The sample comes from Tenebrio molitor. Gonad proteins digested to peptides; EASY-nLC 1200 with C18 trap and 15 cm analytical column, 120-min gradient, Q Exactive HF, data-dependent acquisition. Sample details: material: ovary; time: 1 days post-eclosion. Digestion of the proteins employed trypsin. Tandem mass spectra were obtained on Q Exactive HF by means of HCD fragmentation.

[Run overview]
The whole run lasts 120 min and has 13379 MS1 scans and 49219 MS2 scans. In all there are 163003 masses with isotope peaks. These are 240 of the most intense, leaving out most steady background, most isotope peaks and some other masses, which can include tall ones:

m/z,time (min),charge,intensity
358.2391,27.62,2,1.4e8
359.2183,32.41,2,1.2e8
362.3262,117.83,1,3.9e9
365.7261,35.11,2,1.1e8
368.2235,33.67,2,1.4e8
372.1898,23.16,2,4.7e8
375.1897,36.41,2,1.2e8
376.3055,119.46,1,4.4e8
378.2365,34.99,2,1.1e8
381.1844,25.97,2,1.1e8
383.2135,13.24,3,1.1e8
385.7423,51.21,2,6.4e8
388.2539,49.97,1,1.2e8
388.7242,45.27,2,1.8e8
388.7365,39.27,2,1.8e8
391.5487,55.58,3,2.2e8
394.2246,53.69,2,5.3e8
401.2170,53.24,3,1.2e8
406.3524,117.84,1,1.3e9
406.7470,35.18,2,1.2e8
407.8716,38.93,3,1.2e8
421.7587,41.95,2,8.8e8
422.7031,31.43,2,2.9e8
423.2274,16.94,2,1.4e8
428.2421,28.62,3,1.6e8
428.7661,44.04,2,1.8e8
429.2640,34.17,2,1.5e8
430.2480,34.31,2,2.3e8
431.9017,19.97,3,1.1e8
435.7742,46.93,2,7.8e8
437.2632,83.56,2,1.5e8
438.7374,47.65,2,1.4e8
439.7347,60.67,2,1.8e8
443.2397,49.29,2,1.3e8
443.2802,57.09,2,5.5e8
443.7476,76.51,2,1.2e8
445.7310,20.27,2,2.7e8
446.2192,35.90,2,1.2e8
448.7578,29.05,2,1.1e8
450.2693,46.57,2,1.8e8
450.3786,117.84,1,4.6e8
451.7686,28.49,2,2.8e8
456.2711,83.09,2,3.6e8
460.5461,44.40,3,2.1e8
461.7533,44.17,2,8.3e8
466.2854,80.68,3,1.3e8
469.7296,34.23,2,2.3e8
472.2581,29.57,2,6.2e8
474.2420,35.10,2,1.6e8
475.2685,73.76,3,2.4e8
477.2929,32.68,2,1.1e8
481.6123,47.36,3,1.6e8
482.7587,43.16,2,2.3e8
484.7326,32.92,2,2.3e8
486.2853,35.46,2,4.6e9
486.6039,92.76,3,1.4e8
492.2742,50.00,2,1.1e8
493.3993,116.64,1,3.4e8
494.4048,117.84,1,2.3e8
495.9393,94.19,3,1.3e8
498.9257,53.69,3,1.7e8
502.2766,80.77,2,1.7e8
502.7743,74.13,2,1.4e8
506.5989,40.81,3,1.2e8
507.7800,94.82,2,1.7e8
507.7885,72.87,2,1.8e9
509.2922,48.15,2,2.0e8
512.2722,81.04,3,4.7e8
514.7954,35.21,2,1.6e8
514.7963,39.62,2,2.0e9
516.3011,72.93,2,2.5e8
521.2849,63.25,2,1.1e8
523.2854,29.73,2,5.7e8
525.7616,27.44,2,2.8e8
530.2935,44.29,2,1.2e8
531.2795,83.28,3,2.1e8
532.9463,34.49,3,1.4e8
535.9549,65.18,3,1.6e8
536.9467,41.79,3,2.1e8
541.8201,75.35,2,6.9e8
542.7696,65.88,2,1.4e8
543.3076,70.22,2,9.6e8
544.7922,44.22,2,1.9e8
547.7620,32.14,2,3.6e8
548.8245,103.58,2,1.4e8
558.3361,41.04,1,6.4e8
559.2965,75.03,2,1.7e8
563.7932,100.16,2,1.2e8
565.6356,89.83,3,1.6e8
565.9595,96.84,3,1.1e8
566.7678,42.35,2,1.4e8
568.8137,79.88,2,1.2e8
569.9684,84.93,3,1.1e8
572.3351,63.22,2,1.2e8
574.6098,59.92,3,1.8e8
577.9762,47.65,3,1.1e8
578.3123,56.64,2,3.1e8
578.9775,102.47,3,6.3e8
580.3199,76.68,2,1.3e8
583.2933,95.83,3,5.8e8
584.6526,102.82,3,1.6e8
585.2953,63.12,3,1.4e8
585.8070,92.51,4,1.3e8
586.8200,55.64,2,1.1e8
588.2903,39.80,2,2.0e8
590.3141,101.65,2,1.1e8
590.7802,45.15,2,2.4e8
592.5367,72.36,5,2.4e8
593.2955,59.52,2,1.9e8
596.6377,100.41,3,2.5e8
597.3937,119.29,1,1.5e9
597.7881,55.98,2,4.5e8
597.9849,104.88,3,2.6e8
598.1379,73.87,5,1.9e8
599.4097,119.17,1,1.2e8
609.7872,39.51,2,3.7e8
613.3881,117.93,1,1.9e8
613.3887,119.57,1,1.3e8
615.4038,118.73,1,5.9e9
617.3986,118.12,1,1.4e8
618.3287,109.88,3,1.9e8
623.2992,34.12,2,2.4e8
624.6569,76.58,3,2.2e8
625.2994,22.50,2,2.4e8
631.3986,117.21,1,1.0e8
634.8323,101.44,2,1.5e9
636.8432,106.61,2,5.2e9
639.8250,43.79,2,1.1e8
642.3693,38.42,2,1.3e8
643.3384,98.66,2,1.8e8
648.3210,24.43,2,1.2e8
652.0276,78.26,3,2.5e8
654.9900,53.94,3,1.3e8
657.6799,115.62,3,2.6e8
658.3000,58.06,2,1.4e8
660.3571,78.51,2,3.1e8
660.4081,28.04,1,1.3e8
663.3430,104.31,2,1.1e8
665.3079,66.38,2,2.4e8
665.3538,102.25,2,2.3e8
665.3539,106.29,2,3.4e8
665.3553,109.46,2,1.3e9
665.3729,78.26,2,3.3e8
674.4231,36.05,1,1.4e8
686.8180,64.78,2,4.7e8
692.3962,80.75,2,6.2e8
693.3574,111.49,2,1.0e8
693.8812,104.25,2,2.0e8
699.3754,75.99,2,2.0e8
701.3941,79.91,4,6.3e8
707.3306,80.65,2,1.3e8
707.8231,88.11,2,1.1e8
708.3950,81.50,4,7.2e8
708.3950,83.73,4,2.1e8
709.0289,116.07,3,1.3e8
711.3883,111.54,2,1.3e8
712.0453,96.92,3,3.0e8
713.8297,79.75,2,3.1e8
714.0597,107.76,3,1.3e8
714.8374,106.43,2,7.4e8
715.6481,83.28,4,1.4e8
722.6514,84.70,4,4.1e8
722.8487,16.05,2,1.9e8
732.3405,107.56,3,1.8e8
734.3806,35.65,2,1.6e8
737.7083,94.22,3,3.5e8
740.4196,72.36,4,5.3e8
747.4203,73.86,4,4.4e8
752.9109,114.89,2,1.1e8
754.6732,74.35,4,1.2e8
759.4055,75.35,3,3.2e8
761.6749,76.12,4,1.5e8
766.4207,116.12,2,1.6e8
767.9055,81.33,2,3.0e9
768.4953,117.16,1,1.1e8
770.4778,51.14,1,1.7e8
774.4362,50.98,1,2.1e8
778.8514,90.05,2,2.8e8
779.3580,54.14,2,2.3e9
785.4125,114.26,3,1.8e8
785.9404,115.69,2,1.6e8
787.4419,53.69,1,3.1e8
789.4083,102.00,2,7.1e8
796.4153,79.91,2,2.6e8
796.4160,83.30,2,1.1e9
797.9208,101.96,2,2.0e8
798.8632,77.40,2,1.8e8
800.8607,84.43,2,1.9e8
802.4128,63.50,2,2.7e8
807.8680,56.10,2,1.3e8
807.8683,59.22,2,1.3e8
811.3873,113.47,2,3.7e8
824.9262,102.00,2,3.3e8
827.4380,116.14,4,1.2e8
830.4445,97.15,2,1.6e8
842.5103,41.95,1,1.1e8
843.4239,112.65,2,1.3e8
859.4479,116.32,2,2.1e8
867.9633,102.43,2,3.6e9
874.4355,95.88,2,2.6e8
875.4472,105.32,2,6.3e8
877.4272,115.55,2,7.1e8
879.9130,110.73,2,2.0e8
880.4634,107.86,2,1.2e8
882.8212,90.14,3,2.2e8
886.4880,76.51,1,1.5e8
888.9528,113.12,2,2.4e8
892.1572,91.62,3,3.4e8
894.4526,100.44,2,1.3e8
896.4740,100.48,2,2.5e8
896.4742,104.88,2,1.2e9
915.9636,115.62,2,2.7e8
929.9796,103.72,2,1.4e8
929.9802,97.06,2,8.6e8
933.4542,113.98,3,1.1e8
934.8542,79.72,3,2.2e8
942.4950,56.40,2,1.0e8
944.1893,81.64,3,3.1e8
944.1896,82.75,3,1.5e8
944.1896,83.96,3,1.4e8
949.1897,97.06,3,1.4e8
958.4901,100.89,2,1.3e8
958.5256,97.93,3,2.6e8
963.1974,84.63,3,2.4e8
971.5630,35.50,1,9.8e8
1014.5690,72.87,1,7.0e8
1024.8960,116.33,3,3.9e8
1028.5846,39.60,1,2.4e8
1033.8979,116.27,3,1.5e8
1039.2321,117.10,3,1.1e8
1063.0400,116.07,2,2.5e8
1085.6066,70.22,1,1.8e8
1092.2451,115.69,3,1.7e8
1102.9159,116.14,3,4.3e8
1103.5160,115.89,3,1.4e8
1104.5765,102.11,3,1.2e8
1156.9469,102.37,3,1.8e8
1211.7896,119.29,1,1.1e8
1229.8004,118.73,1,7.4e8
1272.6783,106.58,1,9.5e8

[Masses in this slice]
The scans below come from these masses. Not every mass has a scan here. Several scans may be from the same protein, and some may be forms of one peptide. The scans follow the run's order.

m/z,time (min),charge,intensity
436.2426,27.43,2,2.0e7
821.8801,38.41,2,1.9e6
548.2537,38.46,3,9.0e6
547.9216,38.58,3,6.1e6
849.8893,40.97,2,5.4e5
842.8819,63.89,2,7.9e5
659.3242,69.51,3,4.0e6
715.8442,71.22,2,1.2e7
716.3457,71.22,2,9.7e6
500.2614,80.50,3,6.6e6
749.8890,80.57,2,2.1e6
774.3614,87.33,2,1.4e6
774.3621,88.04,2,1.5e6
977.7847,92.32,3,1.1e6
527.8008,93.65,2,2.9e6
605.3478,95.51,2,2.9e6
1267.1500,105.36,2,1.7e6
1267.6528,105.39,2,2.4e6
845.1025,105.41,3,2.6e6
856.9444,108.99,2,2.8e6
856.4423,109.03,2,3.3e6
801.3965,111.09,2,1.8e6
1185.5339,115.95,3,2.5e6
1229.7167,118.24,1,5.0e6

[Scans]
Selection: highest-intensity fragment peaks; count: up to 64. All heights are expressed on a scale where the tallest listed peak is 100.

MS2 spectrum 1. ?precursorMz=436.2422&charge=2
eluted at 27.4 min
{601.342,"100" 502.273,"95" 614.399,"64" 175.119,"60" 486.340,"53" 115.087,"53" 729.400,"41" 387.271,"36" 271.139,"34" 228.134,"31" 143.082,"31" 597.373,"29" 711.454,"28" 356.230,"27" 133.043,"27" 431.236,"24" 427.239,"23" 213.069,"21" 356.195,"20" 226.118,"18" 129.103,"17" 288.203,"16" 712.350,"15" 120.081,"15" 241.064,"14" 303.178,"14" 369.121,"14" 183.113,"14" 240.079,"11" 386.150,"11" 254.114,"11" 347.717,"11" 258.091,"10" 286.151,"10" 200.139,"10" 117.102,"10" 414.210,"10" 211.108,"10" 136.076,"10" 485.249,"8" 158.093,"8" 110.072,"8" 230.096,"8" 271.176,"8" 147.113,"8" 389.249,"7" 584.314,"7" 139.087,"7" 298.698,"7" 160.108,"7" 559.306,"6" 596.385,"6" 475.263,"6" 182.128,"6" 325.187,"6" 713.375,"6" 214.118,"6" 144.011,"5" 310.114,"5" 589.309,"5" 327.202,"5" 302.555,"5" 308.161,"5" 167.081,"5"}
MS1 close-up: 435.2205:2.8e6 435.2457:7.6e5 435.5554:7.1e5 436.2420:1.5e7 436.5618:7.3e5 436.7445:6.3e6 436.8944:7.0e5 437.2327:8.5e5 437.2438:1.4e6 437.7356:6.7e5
Matches: {"C(cam)PQVVIR": "90%"}
Source protein: Chromo domain-containing protein (GEV33_008846, A0A8J6HGG3)
Explained peaks: 175.119 y(1) | 288.203 y(2) | 387.271 y(3) | 486.340 y(4) | 614.399 y(5) | 711.454 y(6) | 356.230 y(6)^2 | 258.091 b(2) | 386.150 b(3) | 158.093 y(1)-NH3 | 271.176 y(2)-NH3 | 597.373 y(5)-NH3 | 347.717 y(6)-NH3^2 | 240.079 b(2)-H2O | 369.121 b(3)-NH3 | 133.043 a(1) | 230.096 a(2) | 427.239 precursor-H2O^2 | 325.187 internal PQV | 327.202 internal QVV

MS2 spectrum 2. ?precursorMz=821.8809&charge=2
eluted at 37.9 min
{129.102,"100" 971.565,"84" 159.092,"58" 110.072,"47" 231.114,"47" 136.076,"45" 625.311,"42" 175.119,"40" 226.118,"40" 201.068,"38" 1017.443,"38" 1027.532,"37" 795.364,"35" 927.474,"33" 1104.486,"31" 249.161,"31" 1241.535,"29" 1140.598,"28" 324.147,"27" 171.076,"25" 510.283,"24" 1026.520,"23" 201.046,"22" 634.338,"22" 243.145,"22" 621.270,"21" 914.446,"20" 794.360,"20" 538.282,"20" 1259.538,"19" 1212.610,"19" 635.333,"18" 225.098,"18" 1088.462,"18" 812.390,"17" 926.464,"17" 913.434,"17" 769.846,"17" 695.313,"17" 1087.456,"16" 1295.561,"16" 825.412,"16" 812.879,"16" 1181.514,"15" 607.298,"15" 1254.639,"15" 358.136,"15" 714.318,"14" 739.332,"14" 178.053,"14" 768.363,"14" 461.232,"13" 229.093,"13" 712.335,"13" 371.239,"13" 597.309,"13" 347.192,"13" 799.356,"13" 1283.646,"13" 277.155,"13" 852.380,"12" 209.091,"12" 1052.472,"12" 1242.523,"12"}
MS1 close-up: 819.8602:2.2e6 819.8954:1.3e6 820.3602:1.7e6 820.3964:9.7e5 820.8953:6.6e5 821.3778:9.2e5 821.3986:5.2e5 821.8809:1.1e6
Matches: {"LTWHSPTNDENKAE as its M+1 isotope": "99%"}
Source protein: Chromo domain-containing protein (GEV33_008846, A0A8J6HGG3)
Explained peaks: 347.192 y(3) | 461.232 y(4) | 1017.443 y(9) | 1104.486 y(10) | 1241.535 y(11) | 621.270 y(11)^2 | 714.318 y(12)^2 | 538.282 b(4) | 625.311 b(5) | 1052.472 b(9) | 1181.514 b(10) | 1295.561 b(11) | 712.335 b(12)^2 | 1087.456 y(10)-NH3 | 607.298 b(5)-H2O | 739.332 b(13)-NH3^2 | 510.283 a(4) | 597.309 a(5) | 812.879 precursor-NH3^2 | 110.072 imm H | 159.092 imm W | 1088.462 y(10)-NH3 13C

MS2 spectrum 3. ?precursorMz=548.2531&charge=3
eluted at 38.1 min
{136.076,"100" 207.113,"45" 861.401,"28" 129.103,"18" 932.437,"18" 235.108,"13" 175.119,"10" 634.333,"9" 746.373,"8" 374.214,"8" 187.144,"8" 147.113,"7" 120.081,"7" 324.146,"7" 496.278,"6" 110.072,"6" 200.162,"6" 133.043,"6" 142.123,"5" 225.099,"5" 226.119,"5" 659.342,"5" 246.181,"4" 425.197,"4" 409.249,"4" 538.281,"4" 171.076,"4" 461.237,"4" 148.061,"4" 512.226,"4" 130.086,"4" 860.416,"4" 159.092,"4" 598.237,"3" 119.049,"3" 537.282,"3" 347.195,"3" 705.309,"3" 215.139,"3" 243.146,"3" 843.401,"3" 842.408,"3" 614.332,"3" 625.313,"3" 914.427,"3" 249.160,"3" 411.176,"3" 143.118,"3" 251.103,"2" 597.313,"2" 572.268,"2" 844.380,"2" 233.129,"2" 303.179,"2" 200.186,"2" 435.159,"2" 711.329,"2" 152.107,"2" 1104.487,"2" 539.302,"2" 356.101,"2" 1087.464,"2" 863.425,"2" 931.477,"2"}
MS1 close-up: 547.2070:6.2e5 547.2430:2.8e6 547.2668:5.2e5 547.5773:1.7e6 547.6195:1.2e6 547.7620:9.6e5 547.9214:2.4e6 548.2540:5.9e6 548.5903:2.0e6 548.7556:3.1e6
Matches: {"LTWHSPTNDENKAE as its M+1 isotope": "75%", "something unlisted": "25%"}
Source protein: Chromo domain-containing protein (GEV33_008846, A0A8J6HGG3), if the peptide is right
Explained peaks: 148.061 y(1) | 347.195 y(3) | 461.237 y(4) | 705.309 y(6) | 1104.487 y(10) | 215.139 b(2) | 538.281 b(4) | 625.313 b(5) | 572.268 y(5)-H2O | 1087.464 y(10)-NH3 | 187.144 a(2) | 597.313 a(5) | 110.072 imm H | 159.092 imm W

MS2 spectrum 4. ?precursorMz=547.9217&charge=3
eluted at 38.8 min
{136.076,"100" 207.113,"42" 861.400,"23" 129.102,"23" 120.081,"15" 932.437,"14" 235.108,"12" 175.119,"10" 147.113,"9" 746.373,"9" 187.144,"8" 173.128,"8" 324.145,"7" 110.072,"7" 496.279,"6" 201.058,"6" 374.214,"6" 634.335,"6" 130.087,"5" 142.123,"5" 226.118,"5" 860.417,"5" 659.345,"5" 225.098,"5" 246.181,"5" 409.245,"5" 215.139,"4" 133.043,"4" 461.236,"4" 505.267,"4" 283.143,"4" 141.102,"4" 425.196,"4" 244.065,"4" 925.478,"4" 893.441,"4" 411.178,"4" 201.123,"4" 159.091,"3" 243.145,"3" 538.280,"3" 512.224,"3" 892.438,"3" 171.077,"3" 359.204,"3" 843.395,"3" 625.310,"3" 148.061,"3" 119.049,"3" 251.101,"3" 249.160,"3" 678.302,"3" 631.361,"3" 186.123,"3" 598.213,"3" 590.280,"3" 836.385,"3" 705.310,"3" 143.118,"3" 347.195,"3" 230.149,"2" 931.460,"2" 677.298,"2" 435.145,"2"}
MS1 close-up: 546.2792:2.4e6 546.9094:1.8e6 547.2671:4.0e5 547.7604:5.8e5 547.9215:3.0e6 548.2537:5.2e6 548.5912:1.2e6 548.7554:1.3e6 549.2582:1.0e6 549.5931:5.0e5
Matches: {"LTWHSPTNDENKAE": "90%"}
Source protein: Chromo domain-containing protein (GEV33_008846, A0A8J6HGG3)
Explained peaks: 148.061 y(1) | 347.195 y(3) | 461.236 y(4) | 590.280 y(5) | 705.310 y(6) | 215.139 b(2) | 538.280 b(4) | 625.310 b(5) | 187.144 a(2) | 110.072 imm H | 159.091 imm W

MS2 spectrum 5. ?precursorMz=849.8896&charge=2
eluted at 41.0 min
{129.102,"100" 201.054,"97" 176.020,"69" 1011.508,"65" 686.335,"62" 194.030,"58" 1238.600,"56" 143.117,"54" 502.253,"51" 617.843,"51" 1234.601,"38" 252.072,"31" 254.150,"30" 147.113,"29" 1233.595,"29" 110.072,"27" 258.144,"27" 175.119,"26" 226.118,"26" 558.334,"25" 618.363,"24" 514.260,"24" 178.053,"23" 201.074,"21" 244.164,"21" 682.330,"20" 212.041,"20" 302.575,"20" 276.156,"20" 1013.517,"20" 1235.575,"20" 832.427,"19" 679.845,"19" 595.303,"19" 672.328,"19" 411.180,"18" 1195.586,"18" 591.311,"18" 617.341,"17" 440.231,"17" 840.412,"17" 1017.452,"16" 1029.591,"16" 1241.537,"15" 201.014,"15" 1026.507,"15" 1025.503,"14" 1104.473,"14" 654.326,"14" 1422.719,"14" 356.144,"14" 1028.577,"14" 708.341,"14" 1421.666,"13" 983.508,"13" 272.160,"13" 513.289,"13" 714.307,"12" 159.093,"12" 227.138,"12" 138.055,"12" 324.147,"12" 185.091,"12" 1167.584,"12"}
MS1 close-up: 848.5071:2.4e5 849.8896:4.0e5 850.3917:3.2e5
Matches: {"(cam)-LTWHSPTNDENKAE": "35%", "something unlisted": "65%"}
Source protein: Chromo domain-containing protein (GEV33_008846, A0A8J6HGG3), if the peptide is right
Explained peaks: 1017.452 y(9) | 1104.473 y(10) | 1241.537 y(11) | 714.307 y(12)^2 | 272.160 b(2) | 595.303 b(4) | 682.330 b(5) | 254.150 b(2)-H2O | 440.231 b(3)-H2O | 143.117 a(1) | 244.164 a(2) | 110.072 imm H | 159.093 imm W

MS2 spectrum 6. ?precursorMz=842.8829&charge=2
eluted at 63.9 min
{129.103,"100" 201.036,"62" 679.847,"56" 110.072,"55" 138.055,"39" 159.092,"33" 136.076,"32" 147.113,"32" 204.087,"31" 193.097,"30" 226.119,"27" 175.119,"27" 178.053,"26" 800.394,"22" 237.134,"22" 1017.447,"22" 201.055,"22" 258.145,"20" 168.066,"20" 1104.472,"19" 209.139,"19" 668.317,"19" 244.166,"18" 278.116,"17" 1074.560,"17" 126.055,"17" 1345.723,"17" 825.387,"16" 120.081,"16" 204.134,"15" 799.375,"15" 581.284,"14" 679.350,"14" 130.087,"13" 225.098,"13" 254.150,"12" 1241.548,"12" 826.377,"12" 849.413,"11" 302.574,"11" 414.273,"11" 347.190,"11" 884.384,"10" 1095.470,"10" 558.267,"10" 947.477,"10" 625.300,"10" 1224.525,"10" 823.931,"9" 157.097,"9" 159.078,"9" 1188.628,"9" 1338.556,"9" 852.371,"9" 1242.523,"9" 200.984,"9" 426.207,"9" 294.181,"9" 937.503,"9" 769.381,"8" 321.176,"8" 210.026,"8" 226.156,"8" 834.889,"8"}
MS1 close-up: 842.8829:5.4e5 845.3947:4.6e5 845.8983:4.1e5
Compared with scan 4, the neutral mass is about 43.01 Da heavier. Shared peaks include scan 4's y(3). Moved by the same mass: scan 4's b(2) to 258.145, b(4) to 581.284, b(5) to 668.317.
Matches: {"(carb)-LTWHSPTNDENKAE": "85%", "something unlisted": "15%"}
Source protein: Chromo domain-containing protein (GEV33_008846, A0A8J6HGG3)
Explained peaks: 347.190 y(3) | 1017.447 y(9) | 1104.472 y(10) | 1241.548 y(11) | 157.097 b(1) | 258.145 b(2) | 581.284 b(4) | 668.317 b(5) | 1095.470 b(9) | 1224.525 b(10) | 1338.556 b(11) | 426.207 b(3)-H2O | 129.103 a(1) | 110.072 imm H | 159.092 imm W

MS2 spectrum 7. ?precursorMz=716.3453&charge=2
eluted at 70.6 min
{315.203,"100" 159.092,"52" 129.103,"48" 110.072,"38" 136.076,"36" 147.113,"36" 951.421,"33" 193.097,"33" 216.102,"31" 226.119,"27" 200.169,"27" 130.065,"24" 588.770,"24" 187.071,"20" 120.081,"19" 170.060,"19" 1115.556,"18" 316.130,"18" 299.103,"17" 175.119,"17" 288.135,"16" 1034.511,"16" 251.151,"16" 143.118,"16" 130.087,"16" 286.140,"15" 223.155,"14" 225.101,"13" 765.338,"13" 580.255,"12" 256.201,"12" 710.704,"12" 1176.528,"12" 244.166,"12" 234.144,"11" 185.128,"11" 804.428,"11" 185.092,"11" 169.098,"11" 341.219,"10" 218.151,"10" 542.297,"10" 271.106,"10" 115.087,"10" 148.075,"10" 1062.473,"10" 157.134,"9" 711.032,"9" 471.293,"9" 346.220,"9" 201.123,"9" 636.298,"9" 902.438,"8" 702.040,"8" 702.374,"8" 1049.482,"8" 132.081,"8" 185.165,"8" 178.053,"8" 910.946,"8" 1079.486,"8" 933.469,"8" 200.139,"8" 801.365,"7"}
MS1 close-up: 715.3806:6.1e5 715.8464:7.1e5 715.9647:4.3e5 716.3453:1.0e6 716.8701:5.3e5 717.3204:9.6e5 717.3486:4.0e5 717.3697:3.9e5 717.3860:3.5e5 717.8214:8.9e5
Matches: {"WEGTDEADLVPAK as its M+1 isotope": "80%", "something unlisted": "20%"}
Source protein: Chromo domain-containing protein (GEV33_008846, A0A8J6HGG3), if the peptide is right
Explained peaks: 147.113 y(1) | 218.151 y(2) | 315.203 y(3) | 1115.556 y(11) | 316.130 b(2) | 129.103 y(1)-H2O | 130.087 y(1)-NH3 | 200.139 y(2)-H2O | 201.123 y(2)-NH3 | 288.135 a(2) | 159.092 imm W

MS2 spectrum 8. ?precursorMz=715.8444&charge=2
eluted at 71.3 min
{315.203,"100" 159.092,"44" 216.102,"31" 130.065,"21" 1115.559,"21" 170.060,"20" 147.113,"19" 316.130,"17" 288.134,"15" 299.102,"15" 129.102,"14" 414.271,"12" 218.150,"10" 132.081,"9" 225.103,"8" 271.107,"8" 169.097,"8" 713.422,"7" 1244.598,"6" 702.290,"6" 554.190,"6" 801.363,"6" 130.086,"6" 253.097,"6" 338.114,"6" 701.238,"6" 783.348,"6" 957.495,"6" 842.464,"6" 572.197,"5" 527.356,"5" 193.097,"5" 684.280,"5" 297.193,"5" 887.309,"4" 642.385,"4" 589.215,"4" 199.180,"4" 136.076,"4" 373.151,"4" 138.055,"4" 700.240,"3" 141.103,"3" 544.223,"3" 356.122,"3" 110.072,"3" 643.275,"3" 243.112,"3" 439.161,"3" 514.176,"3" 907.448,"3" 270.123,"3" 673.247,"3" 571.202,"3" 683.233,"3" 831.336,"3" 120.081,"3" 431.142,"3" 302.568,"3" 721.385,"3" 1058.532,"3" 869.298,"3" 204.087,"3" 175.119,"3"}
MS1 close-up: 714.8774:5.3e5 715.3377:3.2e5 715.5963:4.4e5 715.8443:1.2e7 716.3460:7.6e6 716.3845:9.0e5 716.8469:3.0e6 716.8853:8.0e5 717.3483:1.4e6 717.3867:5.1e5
Matches: {"WEGTDEADLVPAK": "99%"}
Source protein: Chromo domain-containing protein (GEV33_008846, A0A8J6HGG3)
Explained peaks: 147.113 y(1) | 218.150 y(2) | 315.203 y(3) | 414.271 y(4) | 527.356 y(5) | 642.385 y(6) | 713.422 y(7) | 842.464 y(8) | 957.495 y(9) | 1058.532 y(10) | 1115.559 y(11) | 1244.598 y(12) | 316.130 b(2) | 373.151 b(3) | 129.102 y(1)-H2O | 130.086 y(1)-NH3 | 297.193 y(3)-H2O | 288.134 a(2) | 141.103 internal PA-CO | 169.097 internal PA | 431.142 internal DEAD | 159.092 imm W

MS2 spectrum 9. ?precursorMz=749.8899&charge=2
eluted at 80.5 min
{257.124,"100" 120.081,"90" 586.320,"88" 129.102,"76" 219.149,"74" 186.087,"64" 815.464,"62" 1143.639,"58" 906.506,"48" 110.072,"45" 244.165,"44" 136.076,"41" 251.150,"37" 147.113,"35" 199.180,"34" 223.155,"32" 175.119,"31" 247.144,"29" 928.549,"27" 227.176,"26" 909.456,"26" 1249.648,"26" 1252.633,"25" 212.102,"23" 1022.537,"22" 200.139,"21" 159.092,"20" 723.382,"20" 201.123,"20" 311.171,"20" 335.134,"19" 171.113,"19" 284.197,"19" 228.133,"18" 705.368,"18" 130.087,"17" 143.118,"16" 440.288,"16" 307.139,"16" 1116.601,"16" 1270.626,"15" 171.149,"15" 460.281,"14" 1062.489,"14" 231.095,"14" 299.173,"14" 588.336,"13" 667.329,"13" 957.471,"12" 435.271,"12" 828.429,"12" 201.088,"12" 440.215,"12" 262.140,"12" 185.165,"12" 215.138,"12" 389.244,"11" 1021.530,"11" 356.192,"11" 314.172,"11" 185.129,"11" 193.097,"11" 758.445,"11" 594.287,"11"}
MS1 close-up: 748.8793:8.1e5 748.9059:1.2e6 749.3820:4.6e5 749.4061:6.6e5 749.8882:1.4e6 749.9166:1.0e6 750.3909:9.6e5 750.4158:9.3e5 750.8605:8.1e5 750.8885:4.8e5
Matches: {"FVTEIWHPNIDK": "99%"}
Source protein: E2 ubiquitin-conjugating enzyme (GEV33_008717, A0A8J6HH76)
Explained peaks: 147.113 y(1) | 262.140 y(2) | 586.320 y(5) | 723.382 y(6) | 909.456 y(7) | 1022.537 y(8) | 1252.633 y(10) | 247.144 b(2) | 129.102 y(1)-H2O | 130.087 y(1)-NH3 | 705.368 y(6)-H2O | 219.149 a(2) | 440.215 internal PNID | 110.072 imm H | 120.081 imm F | 159.092 imm W
Likely interfering peptide: HLLDDPSYVATLR, charge 2, m/z 750.40; its peaks: 175.119 y(1) | 251.150 b(2) | 594.287 b(5) | 906.506 y(8) | 1021.530 y(9) | 1249.648 y(11)

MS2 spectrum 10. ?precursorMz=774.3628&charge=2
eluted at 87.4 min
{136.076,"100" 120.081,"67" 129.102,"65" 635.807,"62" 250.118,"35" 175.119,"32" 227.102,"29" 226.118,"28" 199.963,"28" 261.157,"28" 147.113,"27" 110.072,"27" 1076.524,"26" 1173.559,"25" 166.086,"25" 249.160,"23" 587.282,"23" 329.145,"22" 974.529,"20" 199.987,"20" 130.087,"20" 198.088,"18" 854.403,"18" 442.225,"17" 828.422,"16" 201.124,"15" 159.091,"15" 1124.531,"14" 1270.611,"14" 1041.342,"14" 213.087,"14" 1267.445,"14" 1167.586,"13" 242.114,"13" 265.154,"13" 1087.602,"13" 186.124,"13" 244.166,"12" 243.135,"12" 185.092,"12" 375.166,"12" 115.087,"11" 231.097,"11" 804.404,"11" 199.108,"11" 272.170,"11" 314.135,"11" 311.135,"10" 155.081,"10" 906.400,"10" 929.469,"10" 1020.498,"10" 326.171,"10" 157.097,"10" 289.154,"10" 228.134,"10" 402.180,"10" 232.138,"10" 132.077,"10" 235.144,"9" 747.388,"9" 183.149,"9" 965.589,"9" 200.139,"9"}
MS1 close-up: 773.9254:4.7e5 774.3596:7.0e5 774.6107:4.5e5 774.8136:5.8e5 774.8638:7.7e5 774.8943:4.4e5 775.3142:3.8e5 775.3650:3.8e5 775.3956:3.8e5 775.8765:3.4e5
Matches: {"NYPPGFSYQEFAK": "90%"}
Source protein: Putative alpha-L-fucosidase (GEV33_010141, A0A8J6L6Z2)
Explained peaks: 147.113 y(1) | 1173.559 y(10) | 587.282 y(10)^2 | 1270.611 y(11) | 635.807 y(11)^2 | 375.166 b(3) | 129.102 y(1)-H2O | 130.087 y(1)-NH3 | 200.139 y(2)-H2O | 201.124 y(2)-NH3 | 854.403 y(7)-H2O | 250.118 a(2) | 120.081 imm F | 136.076 imm Y

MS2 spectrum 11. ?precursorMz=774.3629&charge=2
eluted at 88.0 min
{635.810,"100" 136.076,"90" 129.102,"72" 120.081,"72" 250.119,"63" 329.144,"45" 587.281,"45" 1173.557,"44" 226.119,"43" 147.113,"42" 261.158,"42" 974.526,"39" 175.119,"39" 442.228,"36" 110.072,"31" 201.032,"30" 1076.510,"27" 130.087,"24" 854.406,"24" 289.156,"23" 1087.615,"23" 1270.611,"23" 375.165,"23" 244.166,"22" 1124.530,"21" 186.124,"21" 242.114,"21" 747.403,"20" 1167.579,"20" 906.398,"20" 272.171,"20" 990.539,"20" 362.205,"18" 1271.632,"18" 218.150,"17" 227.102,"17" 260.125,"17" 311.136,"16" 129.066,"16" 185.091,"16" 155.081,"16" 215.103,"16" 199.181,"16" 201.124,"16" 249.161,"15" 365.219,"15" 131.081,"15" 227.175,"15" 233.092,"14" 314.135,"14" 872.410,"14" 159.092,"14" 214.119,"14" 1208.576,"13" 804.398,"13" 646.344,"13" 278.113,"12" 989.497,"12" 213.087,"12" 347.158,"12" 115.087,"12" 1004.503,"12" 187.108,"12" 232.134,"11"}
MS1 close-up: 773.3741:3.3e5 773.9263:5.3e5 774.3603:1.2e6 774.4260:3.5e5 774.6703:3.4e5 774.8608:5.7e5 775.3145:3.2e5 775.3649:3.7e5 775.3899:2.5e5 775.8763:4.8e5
Same precursor as scan 10. Shared peaks include that scan's b(3), y(1), y(10), y(10)^2, y(11) and y(11)^2.
Matches: {"NYPPGFSYQEFAK": "99%"}
Source protein: Putative alpha-L-fucosidase (GEV33_010141, A0A8J6L6Z2)
Explained peaks: 147.113 y(1) | 218.150 y(2) | 365.219 y(3) | 872.410 y(7) | 1076.510 y(9) | 1173.557 y(10) | 587.281 y(10)^2 | 1270.611 y(11) | 635.810 y(11)^2 | 278.113 b(2) | 375.165 b(3) | 129.102 y(1)-H2O | 130.087 y(1)-NH3 | 201.124 y(2)-NH3 | 854.406 y(7)-H2O | 250.119 a(2) | 120.081 imm F | 136.076 imm Y

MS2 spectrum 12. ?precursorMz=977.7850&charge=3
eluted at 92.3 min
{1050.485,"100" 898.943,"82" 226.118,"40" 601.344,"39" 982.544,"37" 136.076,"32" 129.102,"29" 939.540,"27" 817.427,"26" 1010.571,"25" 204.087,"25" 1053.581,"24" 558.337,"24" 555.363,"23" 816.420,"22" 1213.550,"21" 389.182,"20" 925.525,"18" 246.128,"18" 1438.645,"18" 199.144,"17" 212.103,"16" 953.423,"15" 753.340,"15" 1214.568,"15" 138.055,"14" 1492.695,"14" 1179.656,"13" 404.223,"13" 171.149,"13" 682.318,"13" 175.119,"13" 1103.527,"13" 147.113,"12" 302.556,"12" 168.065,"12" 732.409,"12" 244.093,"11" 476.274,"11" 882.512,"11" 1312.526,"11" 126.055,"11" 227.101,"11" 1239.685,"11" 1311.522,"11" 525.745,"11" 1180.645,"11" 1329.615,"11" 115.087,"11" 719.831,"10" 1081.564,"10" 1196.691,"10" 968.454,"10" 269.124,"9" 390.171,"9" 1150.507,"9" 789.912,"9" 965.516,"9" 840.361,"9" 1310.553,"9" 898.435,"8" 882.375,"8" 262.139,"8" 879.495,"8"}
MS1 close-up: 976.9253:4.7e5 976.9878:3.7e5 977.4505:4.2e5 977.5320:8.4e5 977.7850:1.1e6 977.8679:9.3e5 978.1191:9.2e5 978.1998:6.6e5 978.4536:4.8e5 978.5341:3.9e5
Matches: {"IKEEPIDDYPEYPQYPAEAYDQTR as its M+1 isotope": "90%"}
Source protein: U1 small nuclear ribonucleoprotein 70 kDa (GEV33_005018, A0A8J6HNM2)
Explained peaks: 175.119 y(1) | 404.223 y(3) | 682.318 y(5) | 753.340 y(6) | 953.423 y(8) | 1050.485 y(9) | 525.745 y(9)^2 | 1213.550 y(10) | 1438.645 y(12) | 719.831 y(12)^2 | 1103.527 b(9) | 1329.615 b(11) | 1492.695 b(12) | 389.182 internal YPQ | 136.076 imm Y

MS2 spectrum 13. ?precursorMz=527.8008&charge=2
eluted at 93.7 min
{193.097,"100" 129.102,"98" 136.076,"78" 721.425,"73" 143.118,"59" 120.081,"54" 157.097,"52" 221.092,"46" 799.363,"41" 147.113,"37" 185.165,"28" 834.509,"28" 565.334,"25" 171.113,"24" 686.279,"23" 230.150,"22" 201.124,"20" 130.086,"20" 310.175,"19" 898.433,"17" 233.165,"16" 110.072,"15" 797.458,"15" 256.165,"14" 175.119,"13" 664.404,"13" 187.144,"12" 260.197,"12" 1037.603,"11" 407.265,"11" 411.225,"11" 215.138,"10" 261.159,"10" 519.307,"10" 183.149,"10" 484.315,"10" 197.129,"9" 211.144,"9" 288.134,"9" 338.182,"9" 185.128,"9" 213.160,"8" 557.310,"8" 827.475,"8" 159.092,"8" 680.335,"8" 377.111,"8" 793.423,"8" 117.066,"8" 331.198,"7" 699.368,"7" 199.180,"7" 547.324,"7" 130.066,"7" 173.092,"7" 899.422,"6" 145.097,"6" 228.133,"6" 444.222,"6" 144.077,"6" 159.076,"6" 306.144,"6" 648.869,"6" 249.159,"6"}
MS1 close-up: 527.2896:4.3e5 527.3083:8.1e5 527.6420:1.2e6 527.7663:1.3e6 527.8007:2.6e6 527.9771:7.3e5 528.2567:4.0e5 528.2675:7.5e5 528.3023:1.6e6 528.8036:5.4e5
Matches: {"GYLGVGTFLK": "99%"}
Source protein: U1 small nuclear ribonucleoprotein 70 kDa (GEV33_005018, A0A8J6HNM2)
Explained peaks: 147.113 y(1) | 260.197 y(2) | 407.265 y(3) | 565.334 y(5) | 664.404 y(6) | 721.425 y(7) | 834.509 y(8) | 221.092 b(2) | 129.102 y(1)-H2O | 130.086 y(1)-NH3 | 547.324 y(5)-H2O | 193.097 a(2) | 288.134 internal GTF-H2O | 306.144 internal GTF | 120.081 imm F | 136.076 imm Y

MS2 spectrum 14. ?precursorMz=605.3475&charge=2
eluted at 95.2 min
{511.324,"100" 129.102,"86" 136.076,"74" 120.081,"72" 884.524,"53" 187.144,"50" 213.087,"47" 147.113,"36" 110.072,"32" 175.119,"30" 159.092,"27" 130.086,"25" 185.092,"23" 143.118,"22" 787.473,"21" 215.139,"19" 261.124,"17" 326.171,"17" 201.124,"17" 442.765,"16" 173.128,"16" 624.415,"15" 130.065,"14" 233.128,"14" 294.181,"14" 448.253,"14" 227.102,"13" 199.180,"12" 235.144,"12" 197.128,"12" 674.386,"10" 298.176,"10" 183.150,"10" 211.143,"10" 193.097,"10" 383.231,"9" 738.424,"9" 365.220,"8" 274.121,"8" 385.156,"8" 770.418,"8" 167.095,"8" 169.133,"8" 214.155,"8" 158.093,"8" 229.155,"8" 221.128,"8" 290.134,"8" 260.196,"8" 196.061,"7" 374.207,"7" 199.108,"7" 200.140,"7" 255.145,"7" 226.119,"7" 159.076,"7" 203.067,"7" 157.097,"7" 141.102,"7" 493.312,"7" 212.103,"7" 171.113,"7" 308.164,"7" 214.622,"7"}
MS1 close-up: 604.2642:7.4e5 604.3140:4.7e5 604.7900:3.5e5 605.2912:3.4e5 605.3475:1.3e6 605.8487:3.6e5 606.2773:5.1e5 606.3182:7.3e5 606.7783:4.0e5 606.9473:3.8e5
Matches: {"DPIPYLPPVAK": "99%"}
Source protein: U1 small nuclear ribonucleoprotein 70 kDa (GEV33_005018, A0A8J6HNM2)
Explained peaks: 147.113 y(1) | 511.324 y(5) | 787.473 y(7) | 884.524 y(8) | 442.765 y(8)^2 | 213.087 b(2) | 326.171 b(3) | 129.102 y(1)-H2O | 130.086 y(1)-NH3 | 200.140 y(2)-H2O | 201.124 y(2)-NH3 | 308.164 b(3)-H2O | 185.092 a(2) | 298.176 a(3) | 294.181 internal PPV | 365.220 internal PPVA | 374.207 internal IPY | 136.076 imm Y

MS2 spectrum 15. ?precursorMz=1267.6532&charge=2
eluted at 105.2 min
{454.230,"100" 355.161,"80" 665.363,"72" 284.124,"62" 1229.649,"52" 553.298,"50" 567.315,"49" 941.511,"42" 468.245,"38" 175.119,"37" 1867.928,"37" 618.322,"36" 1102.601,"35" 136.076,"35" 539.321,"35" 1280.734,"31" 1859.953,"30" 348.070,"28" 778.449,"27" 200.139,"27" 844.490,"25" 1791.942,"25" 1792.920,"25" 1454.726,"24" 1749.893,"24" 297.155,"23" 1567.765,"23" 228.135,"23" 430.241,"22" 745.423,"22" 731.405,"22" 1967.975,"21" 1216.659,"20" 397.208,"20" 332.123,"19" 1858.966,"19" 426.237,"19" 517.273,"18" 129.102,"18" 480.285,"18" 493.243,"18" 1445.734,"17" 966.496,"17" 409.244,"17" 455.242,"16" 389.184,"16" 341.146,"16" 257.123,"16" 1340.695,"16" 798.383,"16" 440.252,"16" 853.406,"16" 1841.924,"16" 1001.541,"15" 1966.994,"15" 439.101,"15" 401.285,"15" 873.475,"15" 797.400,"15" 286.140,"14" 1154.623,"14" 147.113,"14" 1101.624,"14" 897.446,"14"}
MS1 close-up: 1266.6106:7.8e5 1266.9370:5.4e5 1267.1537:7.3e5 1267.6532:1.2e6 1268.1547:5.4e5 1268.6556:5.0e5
Matches: {"IPADAVVGGADINGENVYIGQAYVK as its M+1 isotope": "99%"}
Source protein: beta-N-acetylhexosaminidase (GEV33_004332, A0A8J6HPJ7)
Explained peaks: 147.113 y(1) | 409.244 y(3) | 480.285 y(4) | 665.363 y(6) | 778.449 y(7) | 941.511 y(8) | 1154.623 y(10) | 1340.695 y(12) | 1454.726 y(13) | 1867.928 y(18) | 1966.994 y(19) | 397.208 b(4) | 468.245 b(5) | 567.315 b(6) | 966.496 b(11) | 129.102 y(1)-H2O | 897.446 y(17)-NH3^2 | 440.252 a(5) | 539.321 a(6) | 257.123 internal GQA | 284.124 internal PAD | 286.140 internal DAV | 355.161 internal PADA | 454.230 internal PADAV | 553.298 internal PADAVV | 136.076 imm Y

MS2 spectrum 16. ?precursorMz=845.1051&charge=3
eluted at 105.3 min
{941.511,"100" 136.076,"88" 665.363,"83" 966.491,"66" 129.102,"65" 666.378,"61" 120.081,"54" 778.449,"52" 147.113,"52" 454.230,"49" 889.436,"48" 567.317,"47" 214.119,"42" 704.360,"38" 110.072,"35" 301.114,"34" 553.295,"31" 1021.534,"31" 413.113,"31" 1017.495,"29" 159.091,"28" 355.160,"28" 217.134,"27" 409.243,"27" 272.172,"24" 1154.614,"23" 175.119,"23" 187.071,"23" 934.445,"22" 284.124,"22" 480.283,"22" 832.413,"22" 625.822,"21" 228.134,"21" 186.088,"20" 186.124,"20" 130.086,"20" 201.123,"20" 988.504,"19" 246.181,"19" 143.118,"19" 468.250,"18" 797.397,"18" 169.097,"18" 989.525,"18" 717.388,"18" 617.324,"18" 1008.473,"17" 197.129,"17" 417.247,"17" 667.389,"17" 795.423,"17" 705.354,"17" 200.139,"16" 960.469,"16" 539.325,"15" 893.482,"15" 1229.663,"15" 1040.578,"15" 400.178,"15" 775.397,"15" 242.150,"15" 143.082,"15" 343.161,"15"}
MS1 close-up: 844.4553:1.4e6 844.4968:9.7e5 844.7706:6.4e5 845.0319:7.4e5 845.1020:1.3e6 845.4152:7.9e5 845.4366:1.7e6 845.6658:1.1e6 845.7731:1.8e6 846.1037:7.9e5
Matches: {"IPADAVVGGADINGENVYIGQAYVK": "99%"}
Source protein: beta-N-acetylhexosaminidase (GEV33_004332, A0A8J6HPJ7)
Explained peaks: 147.113 y(1) | 246.181 y(2) | 409.243 y(3) | 480.283 y(4) | 665.363 y(6) | 778.449 y(7) | 941.511 y(8) | 1040.578 y(9) | 1154.614 y(10) | 468.250 b(5) | 567.317 b(6) | 666.378 b(7) | 966.491 b(11) | 129.102 y(1)-H2O | 130.086 y(1)-NH3 | 775.397 y(14)-H2O^2 | 186.088 internal GGA | 214.119 internal VGG | 284.124 internal PAD | 301.114 internal NGE | 343.161 internal DIN | 355.160 internal PADA | 454.230 internal PADAV | 553.295 internal PADAVV | 136.076 imm Y

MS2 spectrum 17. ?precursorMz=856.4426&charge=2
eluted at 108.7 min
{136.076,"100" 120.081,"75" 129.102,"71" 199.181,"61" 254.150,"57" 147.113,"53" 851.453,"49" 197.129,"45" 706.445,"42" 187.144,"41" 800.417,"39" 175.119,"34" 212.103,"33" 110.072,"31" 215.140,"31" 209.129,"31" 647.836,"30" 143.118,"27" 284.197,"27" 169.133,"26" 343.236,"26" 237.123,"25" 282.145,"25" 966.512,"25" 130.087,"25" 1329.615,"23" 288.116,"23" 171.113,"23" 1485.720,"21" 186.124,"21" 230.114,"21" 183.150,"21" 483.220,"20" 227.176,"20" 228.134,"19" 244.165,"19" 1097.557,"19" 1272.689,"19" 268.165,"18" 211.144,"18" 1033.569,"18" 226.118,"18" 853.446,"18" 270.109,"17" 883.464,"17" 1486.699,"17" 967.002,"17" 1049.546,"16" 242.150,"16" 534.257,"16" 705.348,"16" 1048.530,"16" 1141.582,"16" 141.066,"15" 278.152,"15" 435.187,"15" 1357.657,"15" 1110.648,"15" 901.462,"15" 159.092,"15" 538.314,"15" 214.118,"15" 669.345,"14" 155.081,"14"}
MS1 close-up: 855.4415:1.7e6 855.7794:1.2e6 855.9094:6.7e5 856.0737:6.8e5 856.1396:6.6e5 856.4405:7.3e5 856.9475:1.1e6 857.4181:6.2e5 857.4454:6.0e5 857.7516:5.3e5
Matches: {"IIGATDSSGQLMFLMK": "99%"}
Source protein: Chromo domain-containing protein (GEV33_008846, A0A8J6HGG3)
Explained peaks: 147.113 y(1) | 278.152 y(2) | 538.314 y(4) | 669.345 y(5) | 1141.582 y(10) | 1357.657 y(12) | 1485.720 y(14) | 227.176 b(2) | 284.197 b(3) | 129.102 y(1)-H2O | 130.087 y(1)-NH3 | 199.181 a(2) | 212.103 internal GAT-H2O | 230.114 internal GAT | 242.150 internal IGA | 120.081 imm F

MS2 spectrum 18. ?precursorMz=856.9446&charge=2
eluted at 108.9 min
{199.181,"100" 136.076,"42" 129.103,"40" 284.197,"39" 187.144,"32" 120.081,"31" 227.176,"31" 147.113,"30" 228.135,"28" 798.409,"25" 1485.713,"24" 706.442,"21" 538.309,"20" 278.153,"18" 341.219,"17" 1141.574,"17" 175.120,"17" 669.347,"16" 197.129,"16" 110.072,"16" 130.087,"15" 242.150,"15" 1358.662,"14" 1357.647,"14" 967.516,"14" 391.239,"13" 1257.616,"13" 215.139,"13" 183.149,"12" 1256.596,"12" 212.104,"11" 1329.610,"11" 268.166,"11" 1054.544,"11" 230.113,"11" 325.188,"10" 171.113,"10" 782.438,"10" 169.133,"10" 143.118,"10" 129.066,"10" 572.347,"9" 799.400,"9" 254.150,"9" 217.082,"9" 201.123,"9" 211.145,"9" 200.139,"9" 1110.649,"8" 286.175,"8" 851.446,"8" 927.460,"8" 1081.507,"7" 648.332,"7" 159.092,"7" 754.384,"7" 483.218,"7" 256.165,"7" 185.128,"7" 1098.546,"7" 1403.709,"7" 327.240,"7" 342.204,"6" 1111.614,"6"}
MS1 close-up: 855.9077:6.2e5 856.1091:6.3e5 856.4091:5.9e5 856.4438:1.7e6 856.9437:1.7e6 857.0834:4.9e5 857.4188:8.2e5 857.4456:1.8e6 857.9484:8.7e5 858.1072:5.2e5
Matches: {"IIGATDSSGQLMFLMK as its M+1 isotope": "99%"}
Source protein: Chromo domain-containing protein (GEV33_008846, A0A8J6HGG3)
Explained peaks: 147.113 y(1) | 278.153 y(2) | 391.239 y(3) | 538.309 y(4) | 669.347 y(5) | 782.438 y(6) | 967.516 y(8) | 1054.544 y(9) | 1141.574 y(10) | 1256.596 y(11) | 1357.647 y(12) | 1485.713 y(14) | 227.176 b(2) | 284.197 b(3) | 129.103 y(1)-H2O | 130.087 y(1)-NH3 | 199.181 a(2) | 129.066 internal GA | 143.118 internal IG-CO | 171.113 internal IG | 212.104 internal GAT-H2O | 217.082 internal TD | 230.113 internal GAT | 242.150 internal QL | 120.081 imm F

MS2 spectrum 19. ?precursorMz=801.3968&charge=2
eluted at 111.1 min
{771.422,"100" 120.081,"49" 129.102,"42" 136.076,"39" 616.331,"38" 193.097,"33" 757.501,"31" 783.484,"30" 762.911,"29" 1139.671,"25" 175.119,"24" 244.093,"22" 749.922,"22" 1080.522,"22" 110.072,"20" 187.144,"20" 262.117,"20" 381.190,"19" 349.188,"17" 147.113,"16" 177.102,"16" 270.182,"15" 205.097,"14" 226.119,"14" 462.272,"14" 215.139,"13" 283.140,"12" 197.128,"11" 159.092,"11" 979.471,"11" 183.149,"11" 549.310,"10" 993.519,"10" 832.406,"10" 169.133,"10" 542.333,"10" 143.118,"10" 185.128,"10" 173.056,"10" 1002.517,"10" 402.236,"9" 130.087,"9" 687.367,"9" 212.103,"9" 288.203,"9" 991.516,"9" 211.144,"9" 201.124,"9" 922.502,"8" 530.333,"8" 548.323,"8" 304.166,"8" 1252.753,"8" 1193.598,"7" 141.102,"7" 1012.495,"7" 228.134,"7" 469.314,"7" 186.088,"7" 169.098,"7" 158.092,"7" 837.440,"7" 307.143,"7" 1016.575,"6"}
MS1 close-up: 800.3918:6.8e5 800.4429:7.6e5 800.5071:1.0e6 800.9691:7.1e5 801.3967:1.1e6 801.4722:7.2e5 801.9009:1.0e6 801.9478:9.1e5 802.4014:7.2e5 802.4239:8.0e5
Matches: {"GFGFITFTDPASVDK": "99%"}
Source protein: RRM domain-containing protein (GEV33_014155, A0A8J6H5T5)
Explained peaks: 147.113 y(1) | 616.331 y(6) | 832.406 y(8) | 979.471 y(9) | 1080.522 y(10) | 1193.598 y(11) | 205.097 b(2) | 262.117 b(3) | 129.102 y(1)-H2O | 130.087 y(1)-NH3 | 177.102 a(2) | 120.081 imm F

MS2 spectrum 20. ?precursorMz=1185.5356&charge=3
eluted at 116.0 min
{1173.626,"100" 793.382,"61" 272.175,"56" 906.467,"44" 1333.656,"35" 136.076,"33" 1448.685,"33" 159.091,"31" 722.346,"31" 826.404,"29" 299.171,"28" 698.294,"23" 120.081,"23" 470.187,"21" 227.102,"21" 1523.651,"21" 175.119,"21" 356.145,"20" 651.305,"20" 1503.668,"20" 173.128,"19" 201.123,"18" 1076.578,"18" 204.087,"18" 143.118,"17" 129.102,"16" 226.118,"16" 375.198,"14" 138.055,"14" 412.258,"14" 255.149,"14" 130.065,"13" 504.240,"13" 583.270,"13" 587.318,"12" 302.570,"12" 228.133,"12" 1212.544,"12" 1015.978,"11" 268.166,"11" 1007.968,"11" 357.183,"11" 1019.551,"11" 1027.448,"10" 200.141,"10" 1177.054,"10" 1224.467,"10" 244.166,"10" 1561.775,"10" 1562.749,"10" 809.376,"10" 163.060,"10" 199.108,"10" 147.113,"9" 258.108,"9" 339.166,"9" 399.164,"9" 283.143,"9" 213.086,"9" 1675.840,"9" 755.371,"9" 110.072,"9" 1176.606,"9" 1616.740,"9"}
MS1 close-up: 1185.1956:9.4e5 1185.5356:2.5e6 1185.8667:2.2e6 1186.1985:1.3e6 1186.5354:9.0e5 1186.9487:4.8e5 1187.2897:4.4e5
Matches: {"WIGYDDKDNTWEPEENLDC(cam)PGLIAAFEAER as its M+1 isotope": "98%"}
Source protein: Chromo domain-containing protein (GEV33_008846, A0A8J6HGG3)
Explained peaks: 175.119 y(1) | 375.198 y(3) | 504.240 y(4) | 651.305 y(5) | 722.346 y(6) | 793.382 y(7) | 906.467 y(8) | 1019.551 y(9) | 1076.578 y(10) | 1173.626 y(11) | 587.318 y(11)^2 | 1333.656 y(12) | 1448.685 y(13) | 1561.775 y(14) | 1015.978 y(18)^2 | 1523.651 b(12) | 357.183 y(3)-H2O | 272.175 a(2) | 199.108 internal EP-CO | 200.141 internal NL-CO | 227.102 internal EP | 228.133 internal NL | 268.166 internal PGL | 356.145 internal EPE | 470.187 internal PEEN | 583.270 internal PEENL | 698.294 internal PEENLD | 120.081 imm F | 136.076 imm Y | 159.091 imm W

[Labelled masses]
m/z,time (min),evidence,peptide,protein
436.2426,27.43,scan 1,C(cam)PQVVIR,Chromo domain-containing protein (A0A8J6HGG3)
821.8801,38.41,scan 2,LTWHSPTNDENKAE as its M+1 isotope,Chromo domain-containing protein (A0A8J6HGG3)
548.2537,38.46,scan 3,LTWHSPTNDENKAE as its M+1 isotope (uncertain),"Chromo domain-containing protein (A0A8J6HGG3), if the peptide is right"
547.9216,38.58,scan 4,LTWHSPTNDENKAE,Chromo domain-containing protein (A0A8J6HGG3)
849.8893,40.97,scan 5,(cam)-LTWHSPTNDENKAE (only a guess),"Chromo domain-containing protein (A0A8J6HGG3), if the peptide is right"
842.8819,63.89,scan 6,(carb)-LTWHSPTNDENKAE,Chromo domain-containing protein (A0A8J6HGG3)
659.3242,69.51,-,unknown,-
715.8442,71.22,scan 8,WEGTDEADLVPAK,Chromo domain-containing protein (A0A8J6HGG3)
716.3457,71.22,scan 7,WEGTDEADLVPAK as its M+1 isotope (uncertain),"Chromo domain-containing protein (A0A8J6HGG3), if the peptide is right"
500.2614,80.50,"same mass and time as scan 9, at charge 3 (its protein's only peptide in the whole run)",FVTEIWHPNIDK,E2 ubiquitin-conjugating enzyme (A0A8J6HH76) (rests on one peptide)
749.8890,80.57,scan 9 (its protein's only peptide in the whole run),FVTEIWHPNIDK,E2 ubiquitin-conjugating enzyme (A0A8J6HH76) (rests on one peptide)
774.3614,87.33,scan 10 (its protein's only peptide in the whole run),NYPPGFSYQEFAK,Putative alpha-L-fucosidase (A0A8J6L6Z2) (rests on one peptide)
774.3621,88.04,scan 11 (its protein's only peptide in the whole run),NYPPGFSYQEFAK,Putative alpha-L-fucosidase (A0A8J6L6Z2) (rests on one peptide)
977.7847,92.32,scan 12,IKEEPIDDYPEYPQYPAEAYDQTR as its M+1 isotope,U1 small nuclear ribonucleoprotein 70 kDa (A0A8J6HNM2)
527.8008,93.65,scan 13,GYLGVGTFLK,U1 small nuclear ribonucleoprotein 70 kDa (A0A8J6HNM2)
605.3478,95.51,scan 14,DPIPYLPPVAK,U1 small nuclear ribonucleoprotein 70 kDa (A0A8J6HNM2)
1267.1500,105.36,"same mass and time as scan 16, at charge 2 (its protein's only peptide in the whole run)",IPADAVVGGADINGENVYIGQAYVK,beta-N-acetylhexosaminidase (A0A8J6HPJ7) (rests on one peptide)
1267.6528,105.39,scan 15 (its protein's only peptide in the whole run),IPADAVVGGADINGENVYIGQAYVK as its M+1 isotope,beta-N-acetylhexosaminidase (A0A8J6HPJ7) (rests on one peptide)
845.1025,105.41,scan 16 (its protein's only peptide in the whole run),IPADAVVGGADINGENVYIGQAYVK,beta-N-acetylhexosaminidase (A0A8J6HPJ7) (rests on one peptide)
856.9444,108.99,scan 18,IIGATDSSGQLMFLMK as its M+1 isotope,Chromo domain-containing protein (A0A8J6HGG3)
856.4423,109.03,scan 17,IIGATDSSGQLMFLMK,Chromo domain-containing protein (A0A8J6HGG3)
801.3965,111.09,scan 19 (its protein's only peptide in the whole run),GFGFITFTDPASVDK,RRM domain-containing protein (A0A8J6H5T5) (rests on one peptide)
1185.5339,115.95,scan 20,WIGYDDKDNTWEPEENLDC(cam)PGLIAAFEAER as its M+1 isotope,Chromo domain-containing protein (A0A8J6HGG3)
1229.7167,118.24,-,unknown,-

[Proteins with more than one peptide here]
- Scans 1, 2, 4, 6, 8, 17, 18 and 20: 5 peptides of Chromo domain-containing protein (GEV33_008846, A0A8J6HGG3). These scans cover residues 42-71, 116-144, 150-156 and 162-175 of its 175 residues. Scans 3, 5 and 7 may belong here too.
- Scans 12, 13 and 14: 3 peptides of U1 small nuclear ribonucleoprotein 70 kDa (GEV33_005018, A0A8J6HNM2). These scans cover residues 17-27, 36-45 and 330-353 of its 994 residues.